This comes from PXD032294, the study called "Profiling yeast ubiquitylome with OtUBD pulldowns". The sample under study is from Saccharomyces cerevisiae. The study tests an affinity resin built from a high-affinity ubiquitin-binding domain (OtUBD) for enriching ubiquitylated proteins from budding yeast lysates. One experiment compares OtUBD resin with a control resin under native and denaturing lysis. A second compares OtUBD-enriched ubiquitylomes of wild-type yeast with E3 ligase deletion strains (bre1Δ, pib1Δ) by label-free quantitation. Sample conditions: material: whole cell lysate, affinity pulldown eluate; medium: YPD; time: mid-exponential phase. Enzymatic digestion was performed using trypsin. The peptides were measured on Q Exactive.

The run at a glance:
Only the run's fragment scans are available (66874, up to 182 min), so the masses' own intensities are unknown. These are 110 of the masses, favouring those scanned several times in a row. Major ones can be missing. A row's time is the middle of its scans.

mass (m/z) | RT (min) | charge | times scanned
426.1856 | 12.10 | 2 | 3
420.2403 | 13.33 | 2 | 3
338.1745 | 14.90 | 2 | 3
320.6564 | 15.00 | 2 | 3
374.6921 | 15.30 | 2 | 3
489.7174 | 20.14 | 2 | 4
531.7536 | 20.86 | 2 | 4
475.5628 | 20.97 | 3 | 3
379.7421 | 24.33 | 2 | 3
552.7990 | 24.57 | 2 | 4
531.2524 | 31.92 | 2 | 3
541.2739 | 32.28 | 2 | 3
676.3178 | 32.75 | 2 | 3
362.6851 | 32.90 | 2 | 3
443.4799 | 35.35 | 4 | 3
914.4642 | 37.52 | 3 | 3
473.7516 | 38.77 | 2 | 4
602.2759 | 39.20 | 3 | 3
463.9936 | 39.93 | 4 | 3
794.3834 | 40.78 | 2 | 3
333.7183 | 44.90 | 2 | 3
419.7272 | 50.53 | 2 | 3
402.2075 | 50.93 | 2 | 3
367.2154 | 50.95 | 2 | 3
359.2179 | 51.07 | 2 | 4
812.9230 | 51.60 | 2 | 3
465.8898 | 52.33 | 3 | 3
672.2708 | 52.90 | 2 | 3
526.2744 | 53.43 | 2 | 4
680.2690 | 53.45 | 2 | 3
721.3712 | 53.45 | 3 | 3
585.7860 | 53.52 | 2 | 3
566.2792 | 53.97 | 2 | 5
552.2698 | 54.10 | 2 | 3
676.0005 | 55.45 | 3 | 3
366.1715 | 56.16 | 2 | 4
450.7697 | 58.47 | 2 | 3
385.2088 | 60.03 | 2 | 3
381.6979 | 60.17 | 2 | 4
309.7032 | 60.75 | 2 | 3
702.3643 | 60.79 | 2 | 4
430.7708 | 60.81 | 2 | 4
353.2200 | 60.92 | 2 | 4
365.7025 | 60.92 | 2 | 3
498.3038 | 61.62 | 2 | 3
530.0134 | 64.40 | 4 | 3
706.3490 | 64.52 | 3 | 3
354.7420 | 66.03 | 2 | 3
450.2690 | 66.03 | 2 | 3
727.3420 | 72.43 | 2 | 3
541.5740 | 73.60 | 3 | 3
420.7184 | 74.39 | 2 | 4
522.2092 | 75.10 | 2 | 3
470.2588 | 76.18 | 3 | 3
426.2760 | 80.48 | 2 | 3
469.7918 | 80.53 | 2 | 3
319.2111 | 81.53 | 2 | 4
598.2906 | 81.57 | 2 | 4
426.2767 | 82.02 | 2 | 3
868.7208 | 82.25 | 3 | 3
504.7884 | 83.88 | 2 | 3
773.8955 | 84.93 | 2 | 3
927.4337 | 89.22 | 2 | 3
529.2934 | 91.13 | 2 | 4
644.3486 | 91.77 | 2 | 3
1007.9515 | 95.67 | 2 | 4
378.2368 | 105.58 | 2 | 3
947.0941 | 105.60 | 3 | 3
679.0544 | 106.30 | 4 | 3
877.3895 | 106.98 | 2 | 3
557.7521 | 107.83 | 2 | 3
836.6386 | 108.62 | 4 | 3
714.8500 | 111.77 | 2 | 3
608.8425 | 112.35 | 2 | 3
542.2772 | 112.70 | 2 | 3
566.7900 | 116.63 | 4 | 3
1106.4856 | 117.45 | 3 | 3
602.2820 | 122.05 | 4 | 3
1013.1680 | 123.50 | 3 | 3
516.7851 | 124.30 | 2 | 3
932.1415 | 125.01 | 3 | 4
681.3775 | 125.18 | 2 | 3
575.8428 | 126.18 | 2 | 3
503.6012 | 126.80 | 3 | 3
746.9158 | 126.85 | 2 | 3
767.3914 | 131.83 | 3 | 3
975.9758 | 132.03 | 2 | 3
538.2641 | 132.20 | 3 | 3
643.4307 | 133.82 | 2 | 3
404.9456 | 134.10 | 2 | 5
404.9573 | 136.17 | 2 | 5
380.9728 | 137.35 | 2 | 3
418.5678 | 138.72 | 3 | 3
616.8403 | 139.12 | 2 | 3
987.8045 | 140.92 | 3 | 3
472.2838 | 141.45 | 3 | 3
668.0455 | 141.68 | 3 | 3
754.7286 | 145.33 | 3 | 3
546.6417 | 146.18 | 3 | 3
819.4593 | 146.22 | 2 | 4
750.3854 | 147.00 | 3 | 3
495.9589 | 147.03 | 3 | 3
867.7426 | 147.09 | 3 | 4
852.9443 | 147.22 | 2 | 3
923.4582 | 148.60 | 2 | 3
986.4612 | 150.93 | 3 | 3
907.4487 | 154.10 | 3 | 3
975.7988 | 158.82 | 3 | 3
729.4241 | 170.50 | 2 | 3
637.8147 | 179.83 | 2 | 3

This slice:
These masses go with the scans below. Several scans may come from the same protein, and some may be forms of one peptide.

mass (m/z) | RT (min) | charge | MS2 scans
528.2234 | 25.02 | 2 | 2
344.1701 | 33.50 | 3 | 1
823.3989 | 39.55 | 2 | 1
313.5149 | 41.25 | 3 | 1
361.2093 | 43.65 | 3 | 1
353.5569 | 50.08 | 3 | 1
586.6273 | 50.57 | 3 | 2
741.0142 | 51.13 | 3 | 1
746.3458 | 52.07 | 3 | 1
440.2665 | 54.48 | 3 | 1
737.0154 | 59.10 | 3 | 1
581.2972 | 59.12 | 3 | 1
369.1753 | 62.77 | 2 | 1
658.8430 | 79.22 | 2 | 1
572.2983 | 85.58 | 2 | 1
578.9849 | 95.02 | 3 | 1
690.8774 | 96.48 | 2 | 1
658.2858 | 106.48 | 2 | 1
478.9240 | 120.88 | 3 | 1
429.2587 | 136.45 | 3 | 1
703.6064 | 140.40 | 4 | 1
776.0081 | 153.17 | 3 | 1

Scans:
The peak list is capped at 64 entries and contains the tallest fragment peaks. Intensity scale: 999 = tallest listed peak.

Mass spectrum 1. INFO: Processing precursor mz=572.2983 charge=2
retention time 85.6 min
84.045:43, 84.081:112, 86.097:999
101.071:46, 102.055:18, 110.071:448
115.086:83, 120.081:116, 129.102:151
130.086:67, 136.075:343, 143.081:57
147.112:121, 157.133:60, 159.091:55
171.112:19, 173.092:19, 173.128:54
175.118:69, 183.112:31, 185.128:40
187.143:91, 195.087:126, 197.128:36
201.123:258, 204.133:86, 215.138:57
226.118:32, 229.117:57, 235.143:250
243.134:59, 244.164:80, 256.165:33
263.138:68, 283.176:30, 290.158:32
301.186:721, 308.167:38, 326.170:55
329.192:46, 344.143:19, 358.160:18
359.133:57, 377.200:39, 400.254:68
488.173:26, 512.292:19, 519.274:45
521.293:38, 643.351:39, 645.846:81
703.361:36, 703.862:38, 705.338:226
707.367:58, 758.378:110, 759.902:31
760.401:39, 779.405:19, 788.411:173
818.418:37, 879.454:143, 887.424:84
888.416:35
Proposed sequence: [Gln->pyro-Glu]-QITIGEAATEK - more likely than not, 80%
From: C-1-tetrahydrofolate synthase, mitochondrial (MIS1, P09440), if the peptide is right
Fragment assignments:
| m/z | ion |
|---|---|
| 84.05 | a1 |
| 84.08 | immonium K-NH3 |
| 86.10 | immonium L/I |
| 101.07 | immonium Q |
| 102.06 | immonium E |
| 129.10 | y1-H2O |
| 130.09 | y1-NH3 |
| 147.11 | y1 |
| 197.13 | a2 |
| 326.17 | b3 |
| 377.20 | y3 |
| 519.27 | y5 |
| 705.34 | y7 |
| 818.42 | y8 |

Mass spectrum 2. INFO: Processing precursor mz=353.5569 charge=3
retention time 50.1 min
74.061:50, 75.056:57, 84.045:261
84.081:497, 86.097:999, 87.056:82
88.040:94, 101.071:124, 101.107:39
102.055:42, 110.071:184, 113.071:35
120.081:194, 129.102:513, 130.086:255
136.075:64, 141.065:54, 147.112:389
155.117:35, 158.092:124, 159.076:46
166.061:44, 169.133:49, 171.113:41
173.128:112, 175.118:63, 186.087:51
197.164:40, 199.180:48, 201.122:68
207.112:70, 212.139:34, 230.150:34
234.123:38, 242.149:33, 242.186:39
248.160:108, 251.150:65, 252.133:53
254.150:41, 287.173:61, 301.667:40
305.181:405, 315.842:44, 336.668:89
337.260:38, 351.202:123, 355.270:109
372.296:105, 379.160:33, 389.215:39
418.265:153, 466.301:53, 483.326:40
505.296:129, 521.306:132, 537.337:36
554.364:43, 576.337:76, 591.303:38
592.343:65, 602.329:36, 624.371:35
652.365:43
Proposed sequence: KLIQASIGTK - almost certain, 99%
From: T-complex protein 1 subunit gamma (CCT3, P39077)
Fragment assignments:
| m/z | ion |
|---|---|
| 74.06 | y1++ |
| 84.05 | immonium Q-NH3 |
| 84.08 | immonium K-NH3 |
| 86.10 | immonium L/I |
| 101.07 | immonium Q |
| 101.11 | a1 |
| 129.10 | y1-H2O |
| 130.09 | y1-NH3 |
| 141.07 | internal-AS-H2O |
| 147.11 | y1 |
| 159.08 | internal-AS |
| 169.13 | b3-H2O++ |
| 171.11 | internal-IG |
| 201.12 | y4-NH3++ |
| 230.15 | y2-H2O |
| 242.15 | internal-IQ |
| 242.19 | b2 |
| 248.16 | y2 |
| 287.17 | y3-H2O |
| 305.18 | y3 |
| 337.26 | b3-H2O |
| 355.27 | b3 |
| 418.27 | y4 |
| 466.30 | b4-NH3 |
| 483.33 | b4 |
| 505.30 | y5 |
| 537.34 | b5-NH3 |
| 554.36 | b5 |
| 576.34 | y6 |
| 624.37 | b6-NH3 |

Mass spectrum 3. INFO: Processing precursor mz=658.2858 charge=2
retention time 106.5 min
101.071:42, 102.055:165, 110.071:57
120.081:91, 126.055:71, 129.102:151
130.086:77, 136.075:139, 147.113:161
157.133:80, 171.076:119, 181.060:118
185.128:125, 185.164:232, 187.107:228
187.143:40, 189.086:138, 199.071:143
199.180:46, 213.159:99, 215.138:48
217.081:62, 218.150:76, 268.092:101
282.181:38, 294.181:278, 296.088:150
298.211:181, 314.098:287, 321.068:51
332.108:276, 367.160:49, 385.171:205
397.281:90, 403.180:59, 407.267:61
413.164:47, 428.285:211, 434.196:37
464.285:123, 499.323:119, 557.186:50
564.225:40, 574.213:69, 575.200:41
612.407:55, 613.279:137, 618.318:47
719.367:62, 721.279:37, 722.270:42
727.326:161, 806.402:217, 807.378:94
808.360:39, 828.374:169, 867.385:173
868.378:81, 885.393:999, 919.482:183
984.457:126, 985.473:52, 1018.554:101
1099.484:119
Proposed sequence: ESDVGTNC[Methylthio]GLFK - almost certain, 99%
From: T-complex protein 1 subunit gamma (CCT3, P39077)
Fragment assignments:
| m/z | ion |
|---|---|
| 102.06 | a1 |
| 120.08 | immonium F |
| 129.10 | y1-H2O |
| 130.09 | y1-NH3 |
| 147.11 | y1 |
| 189.09 | a2 |
| 199.07 | b2-H2O |
| 217.08 | b2 |
| 294.18 | y2 |
| 314.10 | b3-H2O |
| 321.07 | internal-NC[Methylthio]G |
| 332.11 | b3 |
| 407.27 | y3 |
| 413.16 | b4-H2O |
| 434.20 | y8-H2O++ |
| 464.29 | y4 |
| 613.28 | y5 |
| 727.33 | y6 |
| 828.37 | y7 |
| 867.39 | y8-H2O |
| 868.38 | y8-NH3 |
| 885.39 | y8 |
| 984.46 | y9 |
| 1099.48 | y10 |

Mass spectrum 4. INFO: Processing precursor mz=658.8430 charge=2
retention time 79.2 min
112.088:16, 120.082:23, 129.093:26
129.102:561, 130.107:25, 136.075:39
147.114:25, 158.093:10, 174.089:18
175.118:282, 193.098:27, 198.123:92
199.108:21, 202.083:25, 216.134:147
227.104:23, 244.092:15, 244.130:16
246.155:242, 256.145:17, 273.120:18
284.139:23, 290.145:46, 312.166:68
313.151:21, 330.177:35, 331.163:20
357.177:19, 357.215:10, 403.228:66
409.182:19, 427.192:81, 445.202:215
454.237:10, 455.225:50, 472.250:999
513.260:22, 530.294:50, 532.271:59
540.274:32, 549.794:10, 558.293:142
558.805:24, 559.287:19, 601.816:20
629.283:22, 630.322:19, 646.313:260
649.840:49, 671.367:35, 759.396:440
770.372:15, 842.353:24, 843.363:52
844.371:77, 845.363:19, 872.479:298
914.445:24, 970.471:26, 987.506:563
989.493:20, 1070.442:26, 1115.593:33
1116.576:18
Proposed sequence: GGSKDILNEIDR - almost certain, 99%
From: T-complex protein 1 subunit gamma (CCT3, P39077)
Fragment assignments:
| m/z | ion |
|---|---|
| 158.09 | y1-NH3 |
| 174.09 | a3 |
| 175.12 | y1 |
| 198.12 | internal-SK-H2O |
| 202.08 | b3 |
| 216.13 | internal-SK |
| 244.09 | internal-NE |
| 244.13 | internal-KD |
| 273.12 | y2-NH3 |
| 290.15 | y2 |
| 312.17 | b4-H2O |
| 313.15 | b4-NH3 |
| 330.18 | b4 |
| 331.16 | internal-SKD |
| 357.18 | internal-LNE |
| 403.23 | y3 |
| 427.19 | b5-H2O |
| 445.20 | b5 |
| 530.29 | a6 |
| 532.27 | y4 |
| 540.27 | b6-H2O |
| 549.79 | y9-NH3++ |
| 558.29 | b6 |
| 601.82 | y10++ |
| 629.28 | y5-NH3 |
| 630.32 | y11++ |
| 646.31 | y5 |
| 649.84 | precursor-H2O++ |
| 671.37 | b7 |
| 759.40 | y6 |
| 872.48 | y7 |
| 914.45 | b9 |
| 970.47 | y8-NH3 |
| 987.51 | y8 |
| 1115.59 | y9 |

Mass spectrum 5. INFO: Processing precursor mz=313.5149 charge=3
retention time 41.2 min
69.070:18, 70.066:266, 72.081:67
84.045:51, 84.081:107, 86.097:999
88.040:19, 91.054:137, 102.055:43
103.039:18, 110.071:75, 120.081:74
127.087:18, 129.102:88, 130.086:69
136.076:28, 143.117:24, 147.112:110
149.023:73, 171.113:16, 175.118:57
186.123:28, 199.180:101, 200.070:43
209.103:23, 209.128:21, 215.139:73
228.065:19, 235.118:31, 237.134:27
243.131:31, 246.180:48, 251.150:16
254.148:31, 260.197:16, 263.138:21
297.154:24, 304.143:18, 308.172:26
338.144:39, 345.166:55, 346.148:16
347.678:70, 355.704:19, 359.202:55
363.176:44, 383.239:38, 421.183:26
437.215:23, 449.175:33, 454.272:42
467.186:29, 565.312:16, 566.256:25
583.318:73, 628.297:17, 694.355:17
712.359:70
Proposed sequence: LLEEAHVK - almost certain, 99%
From: C-1-tetrahydrofolate synthase, mitochondrial (MIS1, P09440)
Fragment assignments:
| m/z | ion |
|---|---|
| 72.08 | immonium V |
| 84.05 | immonium E-H2O |
| 84.08 | immonium K-NH3 |
| 86.10 | immonium L/I |
| 102.06 | immonium E |
| 110.07 | immonium H |
| 129.10 | y1-H2O |
| 130.09 | y1-NH3 |
| 147.11 | y1 |
| 199.18 | a2 |
| 209.10 | internal-AH |
| 215.14 | internal-LE-CO |
| 237.13 | internal-HV |
| 243.13 | internal-LE |
| 246.18 | y2 |
| 308.17 | internal-AHV |
| 338.14 | internal-EAH |
| 347.68 | y6-H2O++ |
| 383.24 | y3 |
| 437.22 | internal-EAHV |
| 454.27 | y4 |
| 467.19 | internal-EEAH |
| 565.31 | y5-H2O |
| 583.32 | y5 |
| 694.36 | y6-H2O |
| 712.36 | y6 |

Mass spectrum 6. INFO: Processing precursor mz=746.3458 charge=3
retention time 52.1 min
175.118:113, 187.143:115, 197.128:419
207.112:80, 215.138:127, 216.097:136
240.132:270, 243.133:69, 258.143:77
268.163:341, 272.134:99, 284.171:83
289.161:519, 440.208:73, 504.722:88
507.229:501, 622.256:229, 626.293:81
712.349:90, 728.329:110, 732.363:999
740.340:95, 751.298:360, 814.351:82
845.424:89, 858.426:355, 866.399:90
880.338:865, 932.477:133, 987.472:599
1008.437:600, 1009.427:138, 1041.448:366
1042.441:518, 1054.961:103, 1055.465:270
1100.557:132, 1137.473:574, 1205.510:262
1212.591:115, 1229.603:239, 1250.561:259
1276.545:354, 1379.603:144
Proposed sequence: KGESQTNIEIEKEEDW[Dioxidation]NR - highly likely, 90%
From: T-complex protein 1 subunit gamma (CCT3, P39077)
Fragment assignments:
| m/z | ion |
|---|---|
| 175.12 | y1 |
| 215.14 | internal-IE-CO |
| 216.10 | internal-SQ |
| 240.13 | internal-EK-H2O |
| 243.13 | internal-IE |
| 258.14 | internal-EK |
| 272.13 | y2-NH3 |
| 289.16 | y2 |
| 504.72 | y7++ |
| 507.23 | y3 |
| 622.26 | y4 |
| 740.34 | precursor-H2O+++ |
| 751.30 | y5 |
| 858.43 | b8 |
| 880.34 | y6 |
| 987.47 | b9 |
| 1008.44 | y7 |
| 1054.96 | y17++ |
| 1100.56 | b10 |
| 1137.47 | y8 |
| 1229.60 | b11 |
| 1250.56 | y9 |
| 1379.60 | y10 |

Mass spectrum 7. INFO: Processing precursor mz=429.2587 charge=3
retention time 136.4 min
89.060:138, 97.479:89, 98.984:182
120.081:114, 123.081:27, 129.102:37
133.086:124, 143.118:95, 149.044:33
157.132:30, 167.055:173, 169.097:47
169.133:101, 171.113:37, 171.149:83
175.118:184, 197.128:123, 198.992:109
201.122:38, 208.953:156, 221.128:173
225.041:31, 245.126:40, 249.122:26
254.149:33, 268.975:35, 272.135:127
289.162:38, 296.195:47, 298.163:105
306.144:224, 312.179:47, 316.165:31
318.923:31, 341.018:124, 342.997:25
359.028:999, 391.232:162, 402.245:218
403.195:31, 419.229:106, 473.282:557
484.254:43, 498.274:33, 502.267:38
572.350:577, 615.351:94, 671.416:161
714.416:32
Proposed sequence: TFGIPVVVAINR - almost certain, 99%
From: C-1-tetrahydrofolate synthase, mitochondrial (MIS1, P09440)
Fragment assignments:
| m/z | ion |
|---|---|
| 120.08 | immonium F |
| 143.12 | internal-GI-CO |
| 169.13 | internal-PV-CO |
| 171.11 | internal-GI |
| 175.12 | y1 |
| 197.13 | internal-PV |
| 221.13 | a2 |
| 249.12 | b2 |
| 272.14 | y2-NH3 |
| 289.16 | y2 |
| 296.20 | internal-PVV |
| 306.14 | b3 |
| 391.23 | a4 |
| 402.25 | y3 |
| 419.23 | b4 |
| 473.28 | y4 |
| 498.27 | b5-H2O |
| 572.35 | y5 |
| 615.35 | b6 |
| 671.42 | y6 |
| 714.42 | b7 |

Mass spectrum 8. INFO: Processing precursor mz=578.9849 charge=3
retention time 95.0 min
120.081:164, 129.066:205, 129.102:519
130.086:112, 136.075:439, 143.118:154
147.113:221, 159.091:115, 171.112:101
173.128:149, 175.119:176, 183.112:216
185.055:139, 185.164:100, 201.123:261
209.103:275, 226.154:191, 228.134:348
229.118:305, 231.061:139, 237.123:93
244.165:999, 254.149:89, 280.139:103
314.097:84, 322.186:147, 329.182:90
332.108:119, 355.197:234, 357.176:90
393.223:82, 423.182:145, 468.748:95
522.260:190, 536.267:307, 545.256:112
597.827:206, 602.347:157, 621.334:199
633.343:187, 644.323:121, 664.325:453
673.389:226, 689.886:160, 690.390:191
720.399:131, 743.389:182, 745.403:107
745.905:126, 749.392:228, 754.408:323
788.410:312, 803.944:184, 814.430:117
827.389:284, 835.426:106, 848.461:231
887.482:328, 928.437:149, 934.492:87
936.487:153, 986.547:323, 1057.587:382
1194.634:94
Proposed sequence: GAVELAHAVVDATKEPK - almost certain, 99%
From: C-1-tetrahydrofolate synthase, mitochondrial (MIS1, P09440)
Fragment assignments:
| m/z | ion |
|---|---|
| 129.07 | b2 |
| 129.10 | y1-H2O |
| 130.09 | y1-NH3 |
| 143.12 | internal-AV-CO |
| 147.11 | y1 |
| 171.11 | internal-AV |
| 201.12 | internal-VE-CO |
| 209.10 | internal-AH |
| 226.15 | y2-H2O |
| 228.13 | b3 |
| 229.12 | internal-VE |
| 244.17 | y2 |
| 280.14 | internal-AHA |
| 322.19 | internal-LAH |
| 329.18 | a4 |
| 355.20 | y3-H2O |
| 357.18 | b4 |
| 393.22 | internal-LAHA |
| 597.83 | y11++ |
| 602.35 | y5 |
| 633.34 | y12++ |
| 673.39 | y6 |
| 689.89 | y13++ |
| 690.39 | y13++ isotope |
| 745.40 | y14-H2O++ |
| 745.91 | y14-H2O++ isotope |
| 749.39 | b8 |
| 754.41 | y14++ |
| 788.41 | y7 |
| 803.94 | y15++ |
| 848.46 | b9 |
| 887.48 | y8 |
| 986.55 | y9 |
| 1057.59 | y10 |
| 1194.63 | y11 |

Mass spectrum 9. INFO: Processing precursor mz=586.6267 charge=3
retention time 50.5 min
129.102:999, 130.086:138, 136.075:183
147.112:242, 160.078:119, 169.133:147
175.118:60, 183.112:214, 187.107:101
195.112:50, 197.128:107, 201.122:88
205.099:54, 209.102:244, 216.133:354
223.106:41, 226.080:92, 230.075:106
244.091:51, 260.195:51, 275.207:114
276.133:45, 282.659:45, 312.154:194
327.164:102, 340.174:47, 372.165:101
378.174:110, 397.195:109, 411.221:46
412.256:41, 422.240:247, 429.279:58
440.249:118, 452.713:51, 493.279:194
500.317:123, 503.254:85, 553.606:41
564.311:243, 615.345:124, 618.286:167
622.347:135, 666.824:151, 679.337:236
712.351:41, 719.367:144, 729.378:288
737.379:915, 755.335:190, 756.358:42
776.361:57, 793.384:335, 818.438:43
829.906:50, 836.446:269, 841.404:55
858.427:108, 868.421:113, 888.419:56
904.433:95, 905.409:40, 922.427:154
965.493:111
Proposed sequence: [Gln->pyro-Glu]-QVSKPVDVENDAAM[Oxidation]KK - almost certain, 99%
From: T-complex protein 1 subunit gamma (CCT3, P39077)
Fragment assignments:
| m/z | ion |
|---|---|
| 129.10 | y1-H2O |
| 130.09 | y1-NH3 |
| 147.11 | y1 |
| 169.13 | internal-PV-CO |
| 183.11 | a2 |
| 187.11 | internal-VS |
| 197.13 | internal-PV |
| 216.13 | internal-SK |
| 226.08 | internal-EN-H2O |
| 230.08 | internal-ND |
| 244.09 | internal-EN |
| 275.21 | y2 |
| 282.66 | y5++ |
| 312.15 | internal-PVD |
| 340.17 | y6++ |
| 397.20 | y7++ |
| 411.22 | internal-PVDV |
| 412.26 | internal-VSKP |
| 422.24 | y3 |
| 429.28 | y4-CH4SO |
| 440.25 | internal-KPVD |
| 452.71 | y8-H2O++ |
| 493.28 | y4 |
| 500.32 | y5-CH4SO |
| 564.31 | y5 |
| 615.35 | y6-CH4SO |
| 622.35 | b6 |
| 666.82 | y12++ |
| 679.34 | y6 |
| 719.37 | b7-H2O |
| 737.38 | b7 |
| 776.36 | y7-NH3 |
| 793.38 | y7 |
| 818.44 | b8-H2O |
| 836.45 | b8 |
| 858.43 | y8-CH4SO |
| 922.43 | y8 |
| 965.49 | b9 |

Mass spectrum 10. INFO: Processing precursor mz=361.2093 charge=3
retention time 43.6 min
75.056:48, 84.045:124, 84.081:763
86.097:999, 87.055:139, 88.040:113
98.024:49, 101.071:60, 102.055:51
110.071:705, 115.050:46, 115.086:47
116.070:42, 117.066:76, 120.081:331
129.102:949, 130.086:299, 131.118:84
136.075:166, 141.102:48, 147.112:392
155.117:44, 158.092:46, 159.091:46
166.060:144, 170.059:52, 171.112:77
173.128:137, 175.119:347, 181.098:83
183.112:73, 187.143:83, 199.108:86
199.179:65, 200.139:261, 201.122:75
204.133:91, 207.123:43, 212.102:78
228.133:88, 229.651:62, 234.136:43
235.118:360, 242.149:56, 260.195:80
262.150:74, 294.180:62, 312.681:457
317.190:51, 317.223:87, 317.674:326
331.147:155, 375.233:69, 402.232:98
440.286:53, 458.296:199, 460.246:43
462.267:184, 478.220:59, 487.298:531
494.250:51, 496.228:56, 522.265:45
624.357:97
Proposed sequence: HPNFKPTLK - almost certain, 99%
From: C-1-tetrahydrofolate synthase, mitochondrial (MIS1, P09440)
Fragment assignments:
| m/z | ion |
|---|---|
| 84.08 | immonium K-NH3 |
| 86.10 | immonium L/I |
| 87.06 | immonium N |
| 110.07 | immonium H |
| 120.08 | immonium F |
| 129.10 | y1-H2O |
| 130.09 | y1-NH3 |
| 147.11 | y1 |
| 207.12 | a2 |
| 229.65 | y4++ |
| 235.12 | b2 |
| 260.20 | y2 |
| 331.15 | b3-H2O |
| 440.29 | y4-H2O |
| 458.30 | y4 |
| 478.22 | b4-H2O |
| 496.23 | b4 |

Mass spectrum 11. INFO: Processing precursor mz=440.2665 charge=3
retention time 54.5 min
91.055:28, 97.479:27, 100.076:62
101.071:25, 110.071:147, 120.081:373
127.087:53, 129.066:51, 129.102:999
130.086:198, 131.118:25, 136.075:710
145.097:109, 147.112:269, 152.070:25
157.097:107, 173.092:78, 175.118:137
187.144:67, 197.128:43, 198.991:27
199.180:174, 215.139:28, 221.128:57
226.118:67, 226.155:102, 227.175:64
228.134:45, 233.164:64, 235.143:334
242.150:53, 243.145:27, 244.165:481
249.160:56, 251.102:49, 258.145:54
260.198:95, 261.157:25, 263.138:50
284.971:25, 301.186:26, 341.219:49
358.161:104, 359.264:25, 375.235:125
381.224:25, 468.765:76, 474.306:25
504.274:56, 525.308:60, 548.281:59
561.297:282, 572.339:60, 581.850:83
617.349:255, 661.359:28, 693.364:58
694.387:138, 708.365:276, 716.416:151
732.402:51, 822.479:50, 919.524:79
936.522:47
Proposed sequence: GVLLNKDVVHPK - almost certain, 99%
From: T-complex protein 1 subunit gamma (CCT3, P39077)
Fragment assignments:
| m/z | ion |
|---|---|
| 110.07 | immonium H |
| 129.10 | a2 |
| 130.09 | y1-NH3 |
| 147.11 | y1 |
| 157.10 | b2 |
| 226.16 | y2-H2O |
| 244.17 | y2 |
| 341.22 | internal-LLN |
| 381.22 | y3 |
| 468.77 | y8++ |
| 525.31 | y9++ |
| 581.85 | y10++ |
| 694.39 | y6 |
| 822.48 | y7 |
| 936.52 | y8 |

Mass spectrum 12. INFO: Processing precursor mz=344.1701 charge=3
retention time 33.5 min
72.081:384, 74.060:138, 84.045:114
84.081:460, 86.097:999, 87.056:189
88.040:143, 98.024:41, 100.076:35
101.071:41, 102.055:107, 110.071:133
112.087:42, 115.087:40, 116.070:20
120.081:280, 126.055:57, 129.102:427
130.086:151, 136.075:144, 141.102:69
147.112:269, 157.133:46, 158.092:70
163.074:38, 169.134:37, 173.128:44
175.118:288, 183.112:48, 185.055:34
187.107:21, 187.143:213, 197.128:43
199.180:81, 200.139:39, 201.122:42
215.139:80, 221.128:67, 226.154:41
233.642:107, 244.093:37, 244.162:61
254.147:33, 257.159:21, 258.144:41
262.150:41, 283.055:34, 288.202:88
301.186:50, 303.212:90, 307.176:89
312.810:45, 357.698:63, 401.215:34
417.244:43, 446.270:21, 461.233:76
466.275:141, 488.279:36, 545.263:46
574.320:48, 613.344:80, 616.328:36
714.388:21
Proposed sequence: NDSTFYKR - almost certain, 99%
From: C-1-tetrahydrofolate synthase, mitochondrial (MIS1, P09440)
Fragment assignments:
| m/z | ion |
|---|---|
| 74.06 | immonium T |
| 84.08 | immonium K-NH3 |
| 87.06 | a1 |
| 88.04 | immonium D |
| 112.09 | immonium R-NH3 |
| 120.08 | immonium F |
| 136.08 | immonium Y |
| 158.09 | y1-NH3 |
| 175.12 | y1 |
| 233.64 | y3++ |
| 303.21 | y2 |
| 307.18 | y4++ |
| 357.70 | y5++ |
| 401.22 | y6++ |
| 466.28 | y3 |
| 613.34 | y4 |
| 714.39 | y5 |

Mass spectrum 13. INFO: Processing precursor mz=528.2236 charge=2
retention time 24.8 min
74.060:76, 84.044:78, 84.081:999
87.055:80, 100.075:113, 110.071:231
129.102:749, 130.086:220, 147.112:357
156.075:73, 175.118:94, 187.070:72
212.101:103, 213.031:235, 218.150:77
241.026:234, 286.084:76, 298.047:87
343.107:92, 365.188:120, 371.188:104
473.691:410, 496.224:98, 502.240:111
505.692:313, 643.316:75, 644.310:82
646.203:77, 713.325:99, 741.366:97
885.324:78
Proposed sequence: unassigned

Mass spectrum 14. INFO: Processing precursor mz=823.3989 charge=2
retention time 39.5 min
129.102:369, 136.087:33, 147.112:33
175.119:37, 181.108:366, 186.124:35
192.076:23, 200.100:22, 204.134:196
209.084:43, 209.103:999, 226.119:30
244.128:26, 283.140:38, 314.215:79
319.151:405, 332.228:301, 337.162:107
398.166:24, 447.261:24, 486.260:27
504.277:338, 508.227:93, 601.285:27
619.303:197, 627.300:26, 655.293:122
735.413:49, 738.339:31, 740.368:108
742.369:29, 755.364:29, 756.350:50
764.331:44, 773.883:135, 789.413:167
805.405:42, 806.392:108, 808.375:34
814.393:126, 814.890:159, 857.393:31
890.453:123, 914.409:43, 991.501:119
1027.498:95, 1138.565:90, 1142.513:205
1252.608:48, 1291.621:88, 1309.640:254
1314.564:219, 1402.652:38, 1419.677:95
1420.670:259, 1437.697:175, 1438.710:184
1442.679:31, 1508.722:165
Proposed sequence: HAQGNFTTGIDGDKGK - almost certain, 99%
From: T-complex protein 1 subunit gamma (CCT3, P39077)
Fragment assignments:
| m/z | ion |
|---|---|
| 129.10 | y1-H2O |
| 147.11 | y1 |
| 181.11 | a2 |
| 186.12 | y2-H2O |
| 204.13 | y2 |
| 209.10 | b2 |
| 244.13 | internal-DK |
| 314.22 | y3-H2O |
| 319.15 | b3-H2O |
| 332.23 | y3 |
| 337.16 | b3 |
| 447.26 | y4 |
| 486.26 | y5-H2O |
| 504.28 | y5 |
| 508.23 | b5 |
| 601.29 | y6-H2O |
| 619.30 | y6 |
| 627.30 | a6 |
| 655.29 | b6 |
| 738.34 | b7-H2O |
| 756.35 | b7 |
| 789.41 | y8 |
| 814.39 | precursor-H2O++ |
| 814.89 | precursor-NH3++ |
| 857.39 | b8 |
| 890.45 | y9 |
| 914.41 | b9 |
| 991.50 | y10 |
| 1027.50 | b10 |
| 1138.57 | y11 |
| 1142.51 | b11 |
| 1252.61 | y12 |
| 1291.62 | y13-H2O |
| 1309.64 | y13 |
| 1314.56 | b13 |
| 1419.68 | y14-H2O |
| 1420.67 | y14-NH3 |
| 1437.70 | y14 |
| 1438.71 | y14 isotope |
| 1442.68 | b14 |
| 1508.72 | y15 |

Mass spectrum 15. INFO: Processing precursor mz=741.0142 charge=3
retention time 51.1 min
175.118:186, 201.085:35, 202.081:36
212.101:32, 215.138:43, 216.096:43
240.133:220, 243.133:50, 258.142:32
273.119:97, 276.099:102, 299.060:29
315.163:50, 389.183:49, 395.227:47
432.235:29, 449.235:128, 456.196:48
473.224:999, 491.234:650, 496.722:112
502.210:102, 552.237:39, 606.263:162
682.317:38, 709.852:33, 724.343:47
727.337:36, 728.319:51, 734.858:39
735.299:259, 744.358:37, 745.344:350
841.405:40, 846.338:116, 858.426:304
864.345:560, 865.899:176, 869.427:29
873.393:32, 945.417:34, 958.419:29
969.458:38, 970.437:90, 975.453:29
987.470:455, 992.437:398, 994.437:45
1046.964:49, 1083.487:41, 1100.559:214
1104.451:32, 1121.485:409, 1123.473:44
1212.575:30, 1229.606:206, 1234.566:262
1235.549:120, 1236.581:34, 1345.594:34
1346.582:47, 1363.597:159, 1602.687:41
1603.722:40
Against scan 6, the neutral mass is about 15.99 Da lighter. The peaks in common include that scan's b8, b9, b10, b11 and y1. Moved by the same mass: that scan's y3 to 491.23, y4 to 606.26, y5 to 735.30, y6 to 864.35, y7 to 992.44.
Proposed sequence: KGESQTNIEIEKEEDW[Oxidation]NR - more likely than not, 75%
From: T-complex protein 1 subunit gamma (CCT3, P39077), if the peptide is right
Fragment assignments:
| m/z | ion |
|---|---|
| 175.12 | y1 |
| 215.14 | internal-IE-CO |
| 216.10 | internal-SQ |
| 240.13 | internal-EK-H2O |
| 243.13 | internal-IE |
| 258.14 | internal-EK |
| 315.16 | b3 |
| 473.22 | y3-H2O |
| 491.23 | y3 |
| 496.72 | y7++ |
| 502.21 | internal-KEED |
| 552.24 | y8-H2O++ |
| 606.26 | y4 |
| 682.32 | y10++ |
| 727.34 | b7-H2O |
| 728.32 | b7-NH3 |
| 734.86 | b13-H2O++ |
| 735.30 | y5 |
| 745.34 | b7 |
| 841.41 | b8-NH3 |
| 846.34 | y6-H2O |
| 858.43 | b8 |
| 864.35 | y6 |
| 865.90 | b15++ |
| 945.42 | y15-NH3++ |
| 958.42 | b16-NH3++ |
| 969.46 | b9-H2O |
| 970.44 | b9-NH3 |
| 987.47 | b9 |
| 992.44 | y7 |
| 1046.96 | y17++ |
| 1100.56 | b10 |
| 1104.45 | y8-NH3 |
| 1121.49 | y8 |
| 1212.58 | b11-NH3 |
| 1229.61 | b11 |
| 1234.57 | y9 |
| 1345.59 | y10-H2O |
| 1346.58 | y10-NH3 |
| 1363.60 | y10 |

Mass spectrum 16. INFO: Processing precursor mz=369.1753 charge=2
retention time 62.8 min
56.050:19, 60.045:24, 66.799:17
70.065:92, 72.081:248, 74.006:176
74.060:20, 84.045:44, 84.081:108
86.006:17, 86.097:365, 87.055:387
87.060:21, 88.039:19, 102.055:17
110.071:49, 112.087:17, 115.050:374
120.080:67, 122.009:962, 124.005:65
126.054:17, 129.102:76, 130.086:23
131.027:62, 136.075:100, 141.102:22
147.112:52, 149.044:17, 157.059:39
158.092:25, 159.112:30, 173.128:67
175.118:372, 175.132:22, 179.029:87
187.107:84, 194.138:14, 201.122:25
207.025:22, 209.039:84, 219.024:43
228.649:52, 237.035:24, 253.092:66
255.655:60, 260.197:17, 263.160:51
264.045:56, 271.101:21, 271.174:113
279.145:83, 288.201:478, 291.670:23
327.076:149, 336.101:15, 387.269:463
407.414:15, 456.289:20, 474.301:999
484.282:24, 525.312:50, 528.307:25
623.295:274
Proposed sequence: GGC[Methylthio]SVLR - almost certain, 99%
From: T-complex protein 1 subunit gamma (CCT3, P39077)
Fragment assignments:
| m/z | ion |
|---|---|
| 60.05 | immonium S |
| 72.08 | immonium V |
| 86.10 | immonium L/I |
| 87.06 | a2 |
| 112.09 | immonium R-NH3 |
| 115.05 | b2 |
| 158.09 | y1-NH3 |
| 159.11 | internal-SV-CO |
| 175.12 | y1 |
| 179.03 | internal-GC[Methylthio]-CO |
| 187.11 | internal-SV |
| 207.03 | internal-GC[Methylthio] |
| 209.04 | internal-C[Methylthio]S-CO |
| 219.02 | internal-C[Methylthio]S-H2O |
| 228.65 | y4-H2O++ |
| 237.04 | internal-C[Methylthio]S |
| 264.05 | b3 |
| 271.17 | y2-NH3 |
| 288.20 | y2 |
| 336.10 | internal-C[Methylthio]SV |
| 387.27 | y3 |
| 456.29 | y4-H2O |
| 474.30 | y4 |
| 623.30 | y5 |

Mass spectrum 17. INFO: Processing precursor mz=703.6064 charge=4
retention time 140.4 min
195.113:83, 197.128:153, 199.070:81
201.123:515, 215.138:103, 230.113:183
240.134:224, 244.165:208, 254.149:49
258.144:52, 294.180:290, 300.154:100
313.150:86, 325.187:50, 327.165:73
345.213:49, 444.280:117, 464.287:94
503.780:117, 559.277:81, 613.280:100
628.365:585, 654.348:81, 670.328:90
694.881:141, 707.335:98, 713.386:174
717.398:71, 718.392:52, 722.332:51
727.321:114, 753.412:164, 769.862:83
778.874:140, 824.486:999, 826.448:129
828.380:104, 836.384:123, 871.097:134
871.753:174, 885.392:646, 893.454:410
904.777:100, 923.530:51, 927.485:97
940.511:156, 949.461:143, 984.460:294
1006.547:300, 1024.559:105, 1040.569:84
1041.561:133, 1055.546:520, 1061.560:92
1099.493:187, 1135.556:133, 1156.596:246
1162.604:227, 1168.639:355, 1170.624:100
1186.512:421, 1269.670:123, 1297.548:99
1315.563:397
Against scan 3, the neutral mass is about 1495.84 Da heavier. The peaks in common include that scan's y2, y4, y5, y6, y7, y8, y9 and y10.
Proposed sequence: VTGATIVNRVEDLKESDVGTNC[Methylthio]GLFK - almost certain, 99%
From: T-complex protein 1 subunit gamma (CCT3, P39077)
Fragment assignments:
| m/z | ion |
|---|---|
| 201.12 | b2 |
| 230.11 | internal-TGA |
| 240.13 | b3-H2O |
| 258.14 | b3 |
| 294.18 | y2 |
| 464.29 | y4 |
| 613.28 | y5 |
| 722.33 | y13++ |
| 727.32 | y6 |
| 769.86 | y14-H2O++ |
| 778.87 | y14++ |
| 828.38 | y7 |
| 836.38 | y15++ |
| 871.10 | y24+++ |
| 885.39 | y8 |
| 904.78 | y25+++ |
| 984.46 | y9 |
| 1099.49 | y10 |
| 1186.51 | y11 |
| 1297.55 | y12-H2O |
| 1315.56 | y12 |

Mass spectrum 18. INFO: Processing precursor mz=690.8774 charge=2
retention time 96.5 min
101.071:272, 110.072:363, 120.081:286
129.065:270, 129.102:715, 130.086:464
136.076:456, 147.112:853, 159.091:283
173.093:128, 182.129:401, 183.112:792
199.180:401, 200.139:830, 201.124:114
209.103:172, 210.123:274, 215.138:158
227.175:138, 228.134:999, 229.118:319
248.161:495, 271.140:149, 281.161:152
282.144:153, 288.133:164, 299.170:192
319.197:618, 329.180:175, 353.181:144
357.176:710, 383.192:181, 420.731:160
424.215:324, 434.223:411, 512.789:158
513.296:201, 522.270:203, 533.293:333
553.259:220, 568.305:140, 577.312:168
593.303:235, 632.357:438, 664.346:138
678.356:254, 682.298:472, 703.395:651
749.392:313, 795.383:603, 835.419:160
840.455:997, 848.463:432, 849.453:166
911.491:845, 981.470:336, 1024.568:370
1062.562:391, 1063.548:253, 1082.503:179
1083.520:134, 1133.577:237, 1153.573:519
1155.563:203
Compared with scan 8, the neutral mass is about 354.19 Da lighter. Shared peaks include that scan's b2, b3, b4, b8, b9 and y1. Shifted by that mass: that scan's y5 to 248.16 (y2 here), y6 to 319.20 (y3 here), y7 to 434.22 (y4 here), y8 to 533.29 (y5 here), y9 to 632.36 (y6 here).
Proposed sequence: GAVELAHAVVDATK - almost certain, 99%
From: C-1-tetrahydrofolate synthase, mitochondrial (MIS1, P09440)
Fragment assignments:
| m/z | ion |
|---|---|
| 101.07 | a2 |
| 110.07 | immonium H |
| 129.07 | b2 |
| 129.10 | y1-H2O |
| 130.09 | y1-NH3 |
| 147.11 | y1 |
| 173.09 | internal-AT |
| 200.14 | a3 |
| 201.12 | internal-VE-CO |
| 209.10 | internal-AH |
| 210.12 | b3-H2O |
| 228.13 | b3 |
| 229.12 | internal-VE |
| 248.16 | y2 |
| 319.20 | y3 |
| 329.18 | a4 |
| 357.18 | b4 |
| 420.73 | y8++ |
| 434.22 | y4 |
| 512.79 | y10++ |
| 513.30 | y10++ isotope |
| 533.29 | y5 |
| 568.31 | y11-H2O++ |
| 577.31 | y11++ |
| 632.36 | y6 |
| 678.36 | b7 |
| 703.40 | y7 |
| 749.39 | b8 |
| 840.46 | y8 |
| 848.46 | b9 |
| 911.49 | y9 |
| 1024.57 | y10 |
| 1062.56 | b11 |

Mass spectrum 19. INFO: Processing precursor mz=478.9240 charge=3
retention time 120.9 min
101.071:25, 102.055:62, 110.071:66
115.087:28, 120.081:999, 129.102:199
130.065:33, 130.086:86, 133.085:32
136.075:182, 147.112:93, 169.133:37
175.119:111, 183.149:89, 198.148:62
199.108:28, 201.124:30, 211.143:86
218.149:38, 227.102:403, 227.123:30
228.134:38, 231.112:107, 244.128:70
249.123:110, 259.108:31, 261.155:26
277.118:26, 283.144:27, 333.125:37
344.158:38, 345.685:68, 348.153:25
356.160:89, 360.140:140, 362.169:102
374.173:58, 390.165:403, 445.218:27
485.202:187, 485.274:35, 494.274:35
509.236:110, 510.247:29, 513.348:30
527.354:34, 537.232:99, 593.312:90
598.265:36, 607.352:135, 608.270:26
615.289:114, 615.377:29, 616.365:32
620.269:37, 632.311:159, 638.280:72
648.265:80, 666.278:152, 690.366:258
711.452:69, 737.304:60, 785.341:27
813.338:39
Proposed sequence: KQGFGNLPIC[Methylthio]IAK - highly likely, 90%
From: C-1-tetrahydrofolate synthase, mitochondrial (MIS1, P09440)
Fragment assignments:
| m/z | ion |
|---|---|
| 101.07 | immonium Q |
| 120.08 | b2-H2O++ |
| 129.10 | y1-H2O |
| 130.09 | y1-NH3 |
| 147.11 | y1 |
| 201.12 | y2-NH3 |
| 218.15 | y2 |
| 345.69 | y6++ |
| 360.14 | internal-PIC[Methylthio] |
| 593.31 | y5 |
| 615.29 | b6-NH3 |
| 632.31 | b6 |
| 690.37 | y6 |

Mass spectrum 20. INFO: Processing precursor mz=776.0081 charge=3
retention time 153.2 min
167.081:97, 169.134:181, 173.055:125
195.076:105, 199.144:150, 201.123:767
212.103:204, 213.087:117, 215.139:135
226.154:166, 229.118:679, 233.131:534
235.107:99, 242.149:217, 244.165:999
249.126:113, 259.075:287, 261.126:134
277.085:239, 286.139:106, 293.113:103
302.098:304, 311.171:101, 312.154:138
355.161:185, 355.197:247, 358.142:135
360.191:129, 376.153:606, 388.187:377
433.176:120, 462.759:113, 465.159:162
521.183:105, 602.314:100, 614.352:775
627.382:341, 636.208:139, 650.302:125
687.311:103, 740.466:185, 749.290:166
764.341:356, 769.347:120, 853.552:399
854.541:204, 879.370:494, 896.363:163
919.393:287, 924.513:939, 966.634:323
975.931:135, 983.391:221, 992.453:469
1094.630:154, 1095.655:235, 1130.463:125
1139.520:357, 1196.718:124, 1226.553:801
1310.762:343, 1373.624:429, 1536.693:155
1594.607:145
Proposed sequence: VEM[Oxidation]IGDEYFSFLDNC[Methylthio]KEPK - almost certain, 99%
From: T-complex protein 1 subunit gamma (CCT3, P39077)
Fragment assignments:
| m/z | ion |
|---|---|
| 173.06 | internal-GD |
| 201.12 | a2 |
| 226.15 | y2-H2O |
| 229.12 | b2 |
| 233.13 | internal-M[Oxidation]I-CO |
| 235.11 | internal-FS |
| 242.15 | y4-H2O++ |
| 244.17 | y2 |
| 259.08 | internal-EM[Oxidation]-H2O |
| 261.13 | internal-M[Oxidation]I |
| 277.09 | internal-EM[Oxidation] |
| 286.14 | internal-IGD |
| 293.11 | internal-EY |
| 302.10 | internal-GDE |
| 312.15 | b3-CH4SO |
| 355.20 | y3-H2O |
| 358.14 | b3-H2O |
| 376.15 | b3 |
| 433.18 | internal-M[Oxidation]IGD |
| 465.16 | internal-GDEY |
| 521.18 | internal-NC[Methylthio]KE |
| 650.30 | y5 |
| 687.31 | y11++ |
| 764.34 | y6 |
| 879.37 | y7 |
| 919.39 | y15++ |
| 975.93 | y16++ |
| 992.45 | y8 |
| 1139.52 | y9 |
| 1226.55 | y10 |
| 1373.62 | y11 |
| 1536.69 | y12 |

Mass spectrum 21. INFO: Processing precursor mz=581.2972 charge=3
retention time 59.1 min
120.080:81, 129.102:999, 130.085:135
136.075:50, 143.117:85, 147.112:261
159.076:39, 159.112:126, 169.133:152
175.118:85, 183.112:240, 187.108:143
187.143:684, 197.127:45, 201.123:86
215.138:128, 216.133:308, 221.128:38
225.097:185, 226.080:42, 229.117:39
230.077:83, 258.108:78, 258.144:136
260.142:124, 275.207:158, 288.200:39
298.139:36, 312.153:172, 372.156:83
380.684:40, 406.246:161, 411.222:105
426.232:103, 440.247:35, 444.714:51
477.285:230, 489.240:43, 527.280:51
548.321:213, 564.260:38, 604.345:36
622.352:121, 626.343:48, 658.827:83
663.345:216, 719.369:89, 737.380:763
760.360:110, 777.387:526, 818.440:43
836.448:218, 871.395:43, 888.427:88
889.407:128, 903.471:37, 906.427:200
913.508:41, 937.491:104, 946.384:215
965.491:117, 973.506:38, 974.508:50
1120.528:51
Against scan 9, this peptide measures about 15.99 Da lighter. Shared peaks include scan 9's b6, b7, b8, b9, y1 and y2. Shifted by that mass: scan 9's y3 to 406.25, y4 to 477.29, y5 to 548.32, y6 to 663.35, y7 to 777.39.
Proposed sequence: [Gln->pyro-Glu]-QVSKPVDVENDAAMKK - almost certain, 99%
From: T-complex protein 1 subunit gamma (CCT3, P39077)
Fragment assignments:
| m/z | ion |
|---|---|
| 129.10 | y1-H2O |
| 130.09 | y1-NH3 |
| 147.11 | y1 |
| 159.11 | internal-VS-CO |
| 169.13 | internal-PV-CO |
| 183.11 | a2 |
| 187.11 | internal-VS |
| 197.13 | internal-PV |
| 201.12 | internal-VE-CO |
| 216.13 | internal-SK |
| 229.12 | internal-VE |
| 230.08 | internal-ND |
| 258.11 | internal-DAA |
| 260.14 | internal-MK |
| 275.21 | y2 |
| 298.14 | b3 |
| 312.15 | internal-PVD |
| 380.68 | y7-NH3++ |
| 406.25 | y3 |
| 411.22 | internal-PVDV |
| 426.23 | b4 |
| 440.25 | internal-KPVD |
| 444.71 | y8-H2O++ |
| 477.29 | y4 |
| 548.32 | y5 |
| 604.35 | b6-H2O |
| 622.35 | b6 |
| 658.83 | y12++ |
| 663.35 | y6 |
| 719.37 | b7-H2O |
| 737.38 | b7 |
| 760.36 | y7-NH3 |
| 777.39 | y7 |
| 818.44 | b8-H2O |
| 836.45 | b8 |
| 888.43 | y8-H2O |
| 889.41 | y8-NH3 |
| 906.43 | y8 |
| 937.49 | a9 |
| 965.49 | b9 |
| 1120.53 | y10 |

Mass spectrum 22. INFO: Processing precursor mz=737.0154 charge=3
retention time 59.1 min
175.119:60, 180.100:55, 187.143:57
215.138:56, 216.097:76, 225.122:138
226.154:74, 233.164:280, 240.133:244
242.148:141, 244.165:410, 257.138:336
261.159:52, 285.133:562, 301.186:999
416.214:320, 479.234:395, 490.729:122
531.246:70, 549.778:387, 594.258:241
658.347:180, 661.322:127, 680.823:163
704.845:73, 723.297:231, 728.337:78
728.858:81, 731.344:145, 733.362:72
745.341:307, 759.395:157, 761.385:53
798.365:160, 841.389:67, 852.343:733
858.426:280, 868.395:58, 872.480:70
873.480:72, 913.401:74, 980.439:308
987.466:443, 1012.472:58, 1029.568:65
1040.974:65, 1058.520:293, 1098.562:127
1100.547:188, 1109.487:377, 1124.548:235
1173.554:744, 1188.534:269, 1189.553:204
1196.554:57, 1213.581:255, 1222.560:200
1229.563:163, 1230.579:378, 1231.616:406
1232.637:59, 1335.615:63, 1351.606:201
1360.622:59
Compared with scan 6, the neutral mass is about 27.99 Da lighter. The peaks in common include scan 6's b8, b9, b10 and y1. Shifted by that mass: scan 6's y3 to 479.23, y4 to 594.26, y5 to 723.30, y6 to 852.34, y7 to 980.44.
Proposed sequence: KGESQTNIEIEKEEDW[Trp->Kynurenin]NR - highly likely, 85%
From: T-complex protein 1 subunit gamma (CCT3, P39077)
Fragment assignments:
| m/z | ion |
|---|---|
| 175.12 | y1 |
| 479.23 | y3 |
| 490.73 | y7++ |
| 594.26 | y4 |
| 723.30 | y5 |
| 731.34 | precursor-NH3+++ |
| 745.34 | b7 |
| 841.39 | b8-NH3 |
| 852.34 | y6 |
| 858.43 | b8 |
| 980.44 | y7 |
| 987.47 | b9 |
| 1012.47 | y16++ |
| 1040.97 | y17++ |
| 1100.55 | b10 |
| 1109.49 | y8 |
| 1222.56 | y9 |
| 1351.61 | y10 |

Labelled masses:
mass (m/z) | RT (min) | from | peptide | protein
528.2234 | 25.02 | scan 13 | unknown | -
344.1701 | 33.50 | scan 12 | NDSTFYKR | MIS1
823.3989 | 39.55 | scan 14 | HAQGNFTTGIDGDKGK | CCT3
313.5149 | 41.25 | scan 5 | LLEEAHVK | MIS1
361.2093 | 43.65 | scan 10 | HPNFKPTLK | MIS1
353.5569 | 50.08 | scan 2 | KLIQASIGTK | CCT3
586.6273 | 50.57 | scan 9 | [Gln->pyro-Glu]-QVSKPVDVENDAAM[Oxidation]KK | CCT3
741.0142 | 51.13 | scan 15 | KGESQTNIEIEKEEDW[Oxidation]NR (uncertain) | CCT3, if the peptide is right
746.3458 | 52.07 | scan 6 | KGESQTNIEIEKEEDW[Dioxidation]NR | CCT3
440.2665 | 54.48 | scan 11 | GVLLNKDVVHPK | CCT3
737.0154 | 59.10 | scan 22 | KGESQTNIEIEKEEDW[Trp->Kynurenin]NR | CCT3
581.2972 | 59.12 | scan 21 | [Gln->pyro-Glu]-QVSKPVDVENDAAMKK | CCT3
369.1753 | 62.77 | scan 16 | GGC[Methylthio]SVLR | CCT3
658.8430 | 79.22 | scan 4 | GGSKDILNEIDR | CCT3
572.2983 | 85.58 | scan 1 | [Gln->pyro-Glu]-QITIGEAATEK (uncertain) | MIS1, if the peptide is right
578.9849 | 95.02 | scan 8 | GAVELAHAVVDATKEPK | MIS1
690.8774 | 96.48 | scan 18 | GAVELAHAVVDATK | MIS1
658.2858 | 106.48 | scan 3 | ESDVGTNC[Methylthio]GLFK | CCT3
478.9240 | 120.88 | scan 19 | KQGFGNLPIC[Methylthio]IAK | MIS1
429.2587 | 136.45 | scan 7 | TFGIPVVVAINR | MIS1
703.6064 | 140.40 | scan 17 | VTGATIVNRVEDLKESDVGTNC[Methylthio]GLFK | CCT3
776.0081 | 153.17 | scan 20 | VEM[Oxidation]IGDEYFSFLDNC[Methylthio]KEPK | CCT3

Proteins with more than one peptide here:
- Scans 2, 3, 4, 6, 9, 11, 14, 16, 17, 20, 21 and 22: 10 peptides of T-complex protein 1 subunit gamma (CCT3, P39077). These scans cover residues 138-162, 222-233, 254-271, 312-318, 331-375, 383-394 and 475-490 of its 534 residues. Scan 15 may belong here too.
- Scans 5, 7, 8, 10, 12, 18 and 19: 7 peptides of C-1-tetrahydrofolate synthase, mitochondrial (MIS1, P09440). These scans cover residues 62-70, 184-191, 500-507, 788-799, 835-851 and 895-907 of its 975 residues. Scan 1 may belong here too.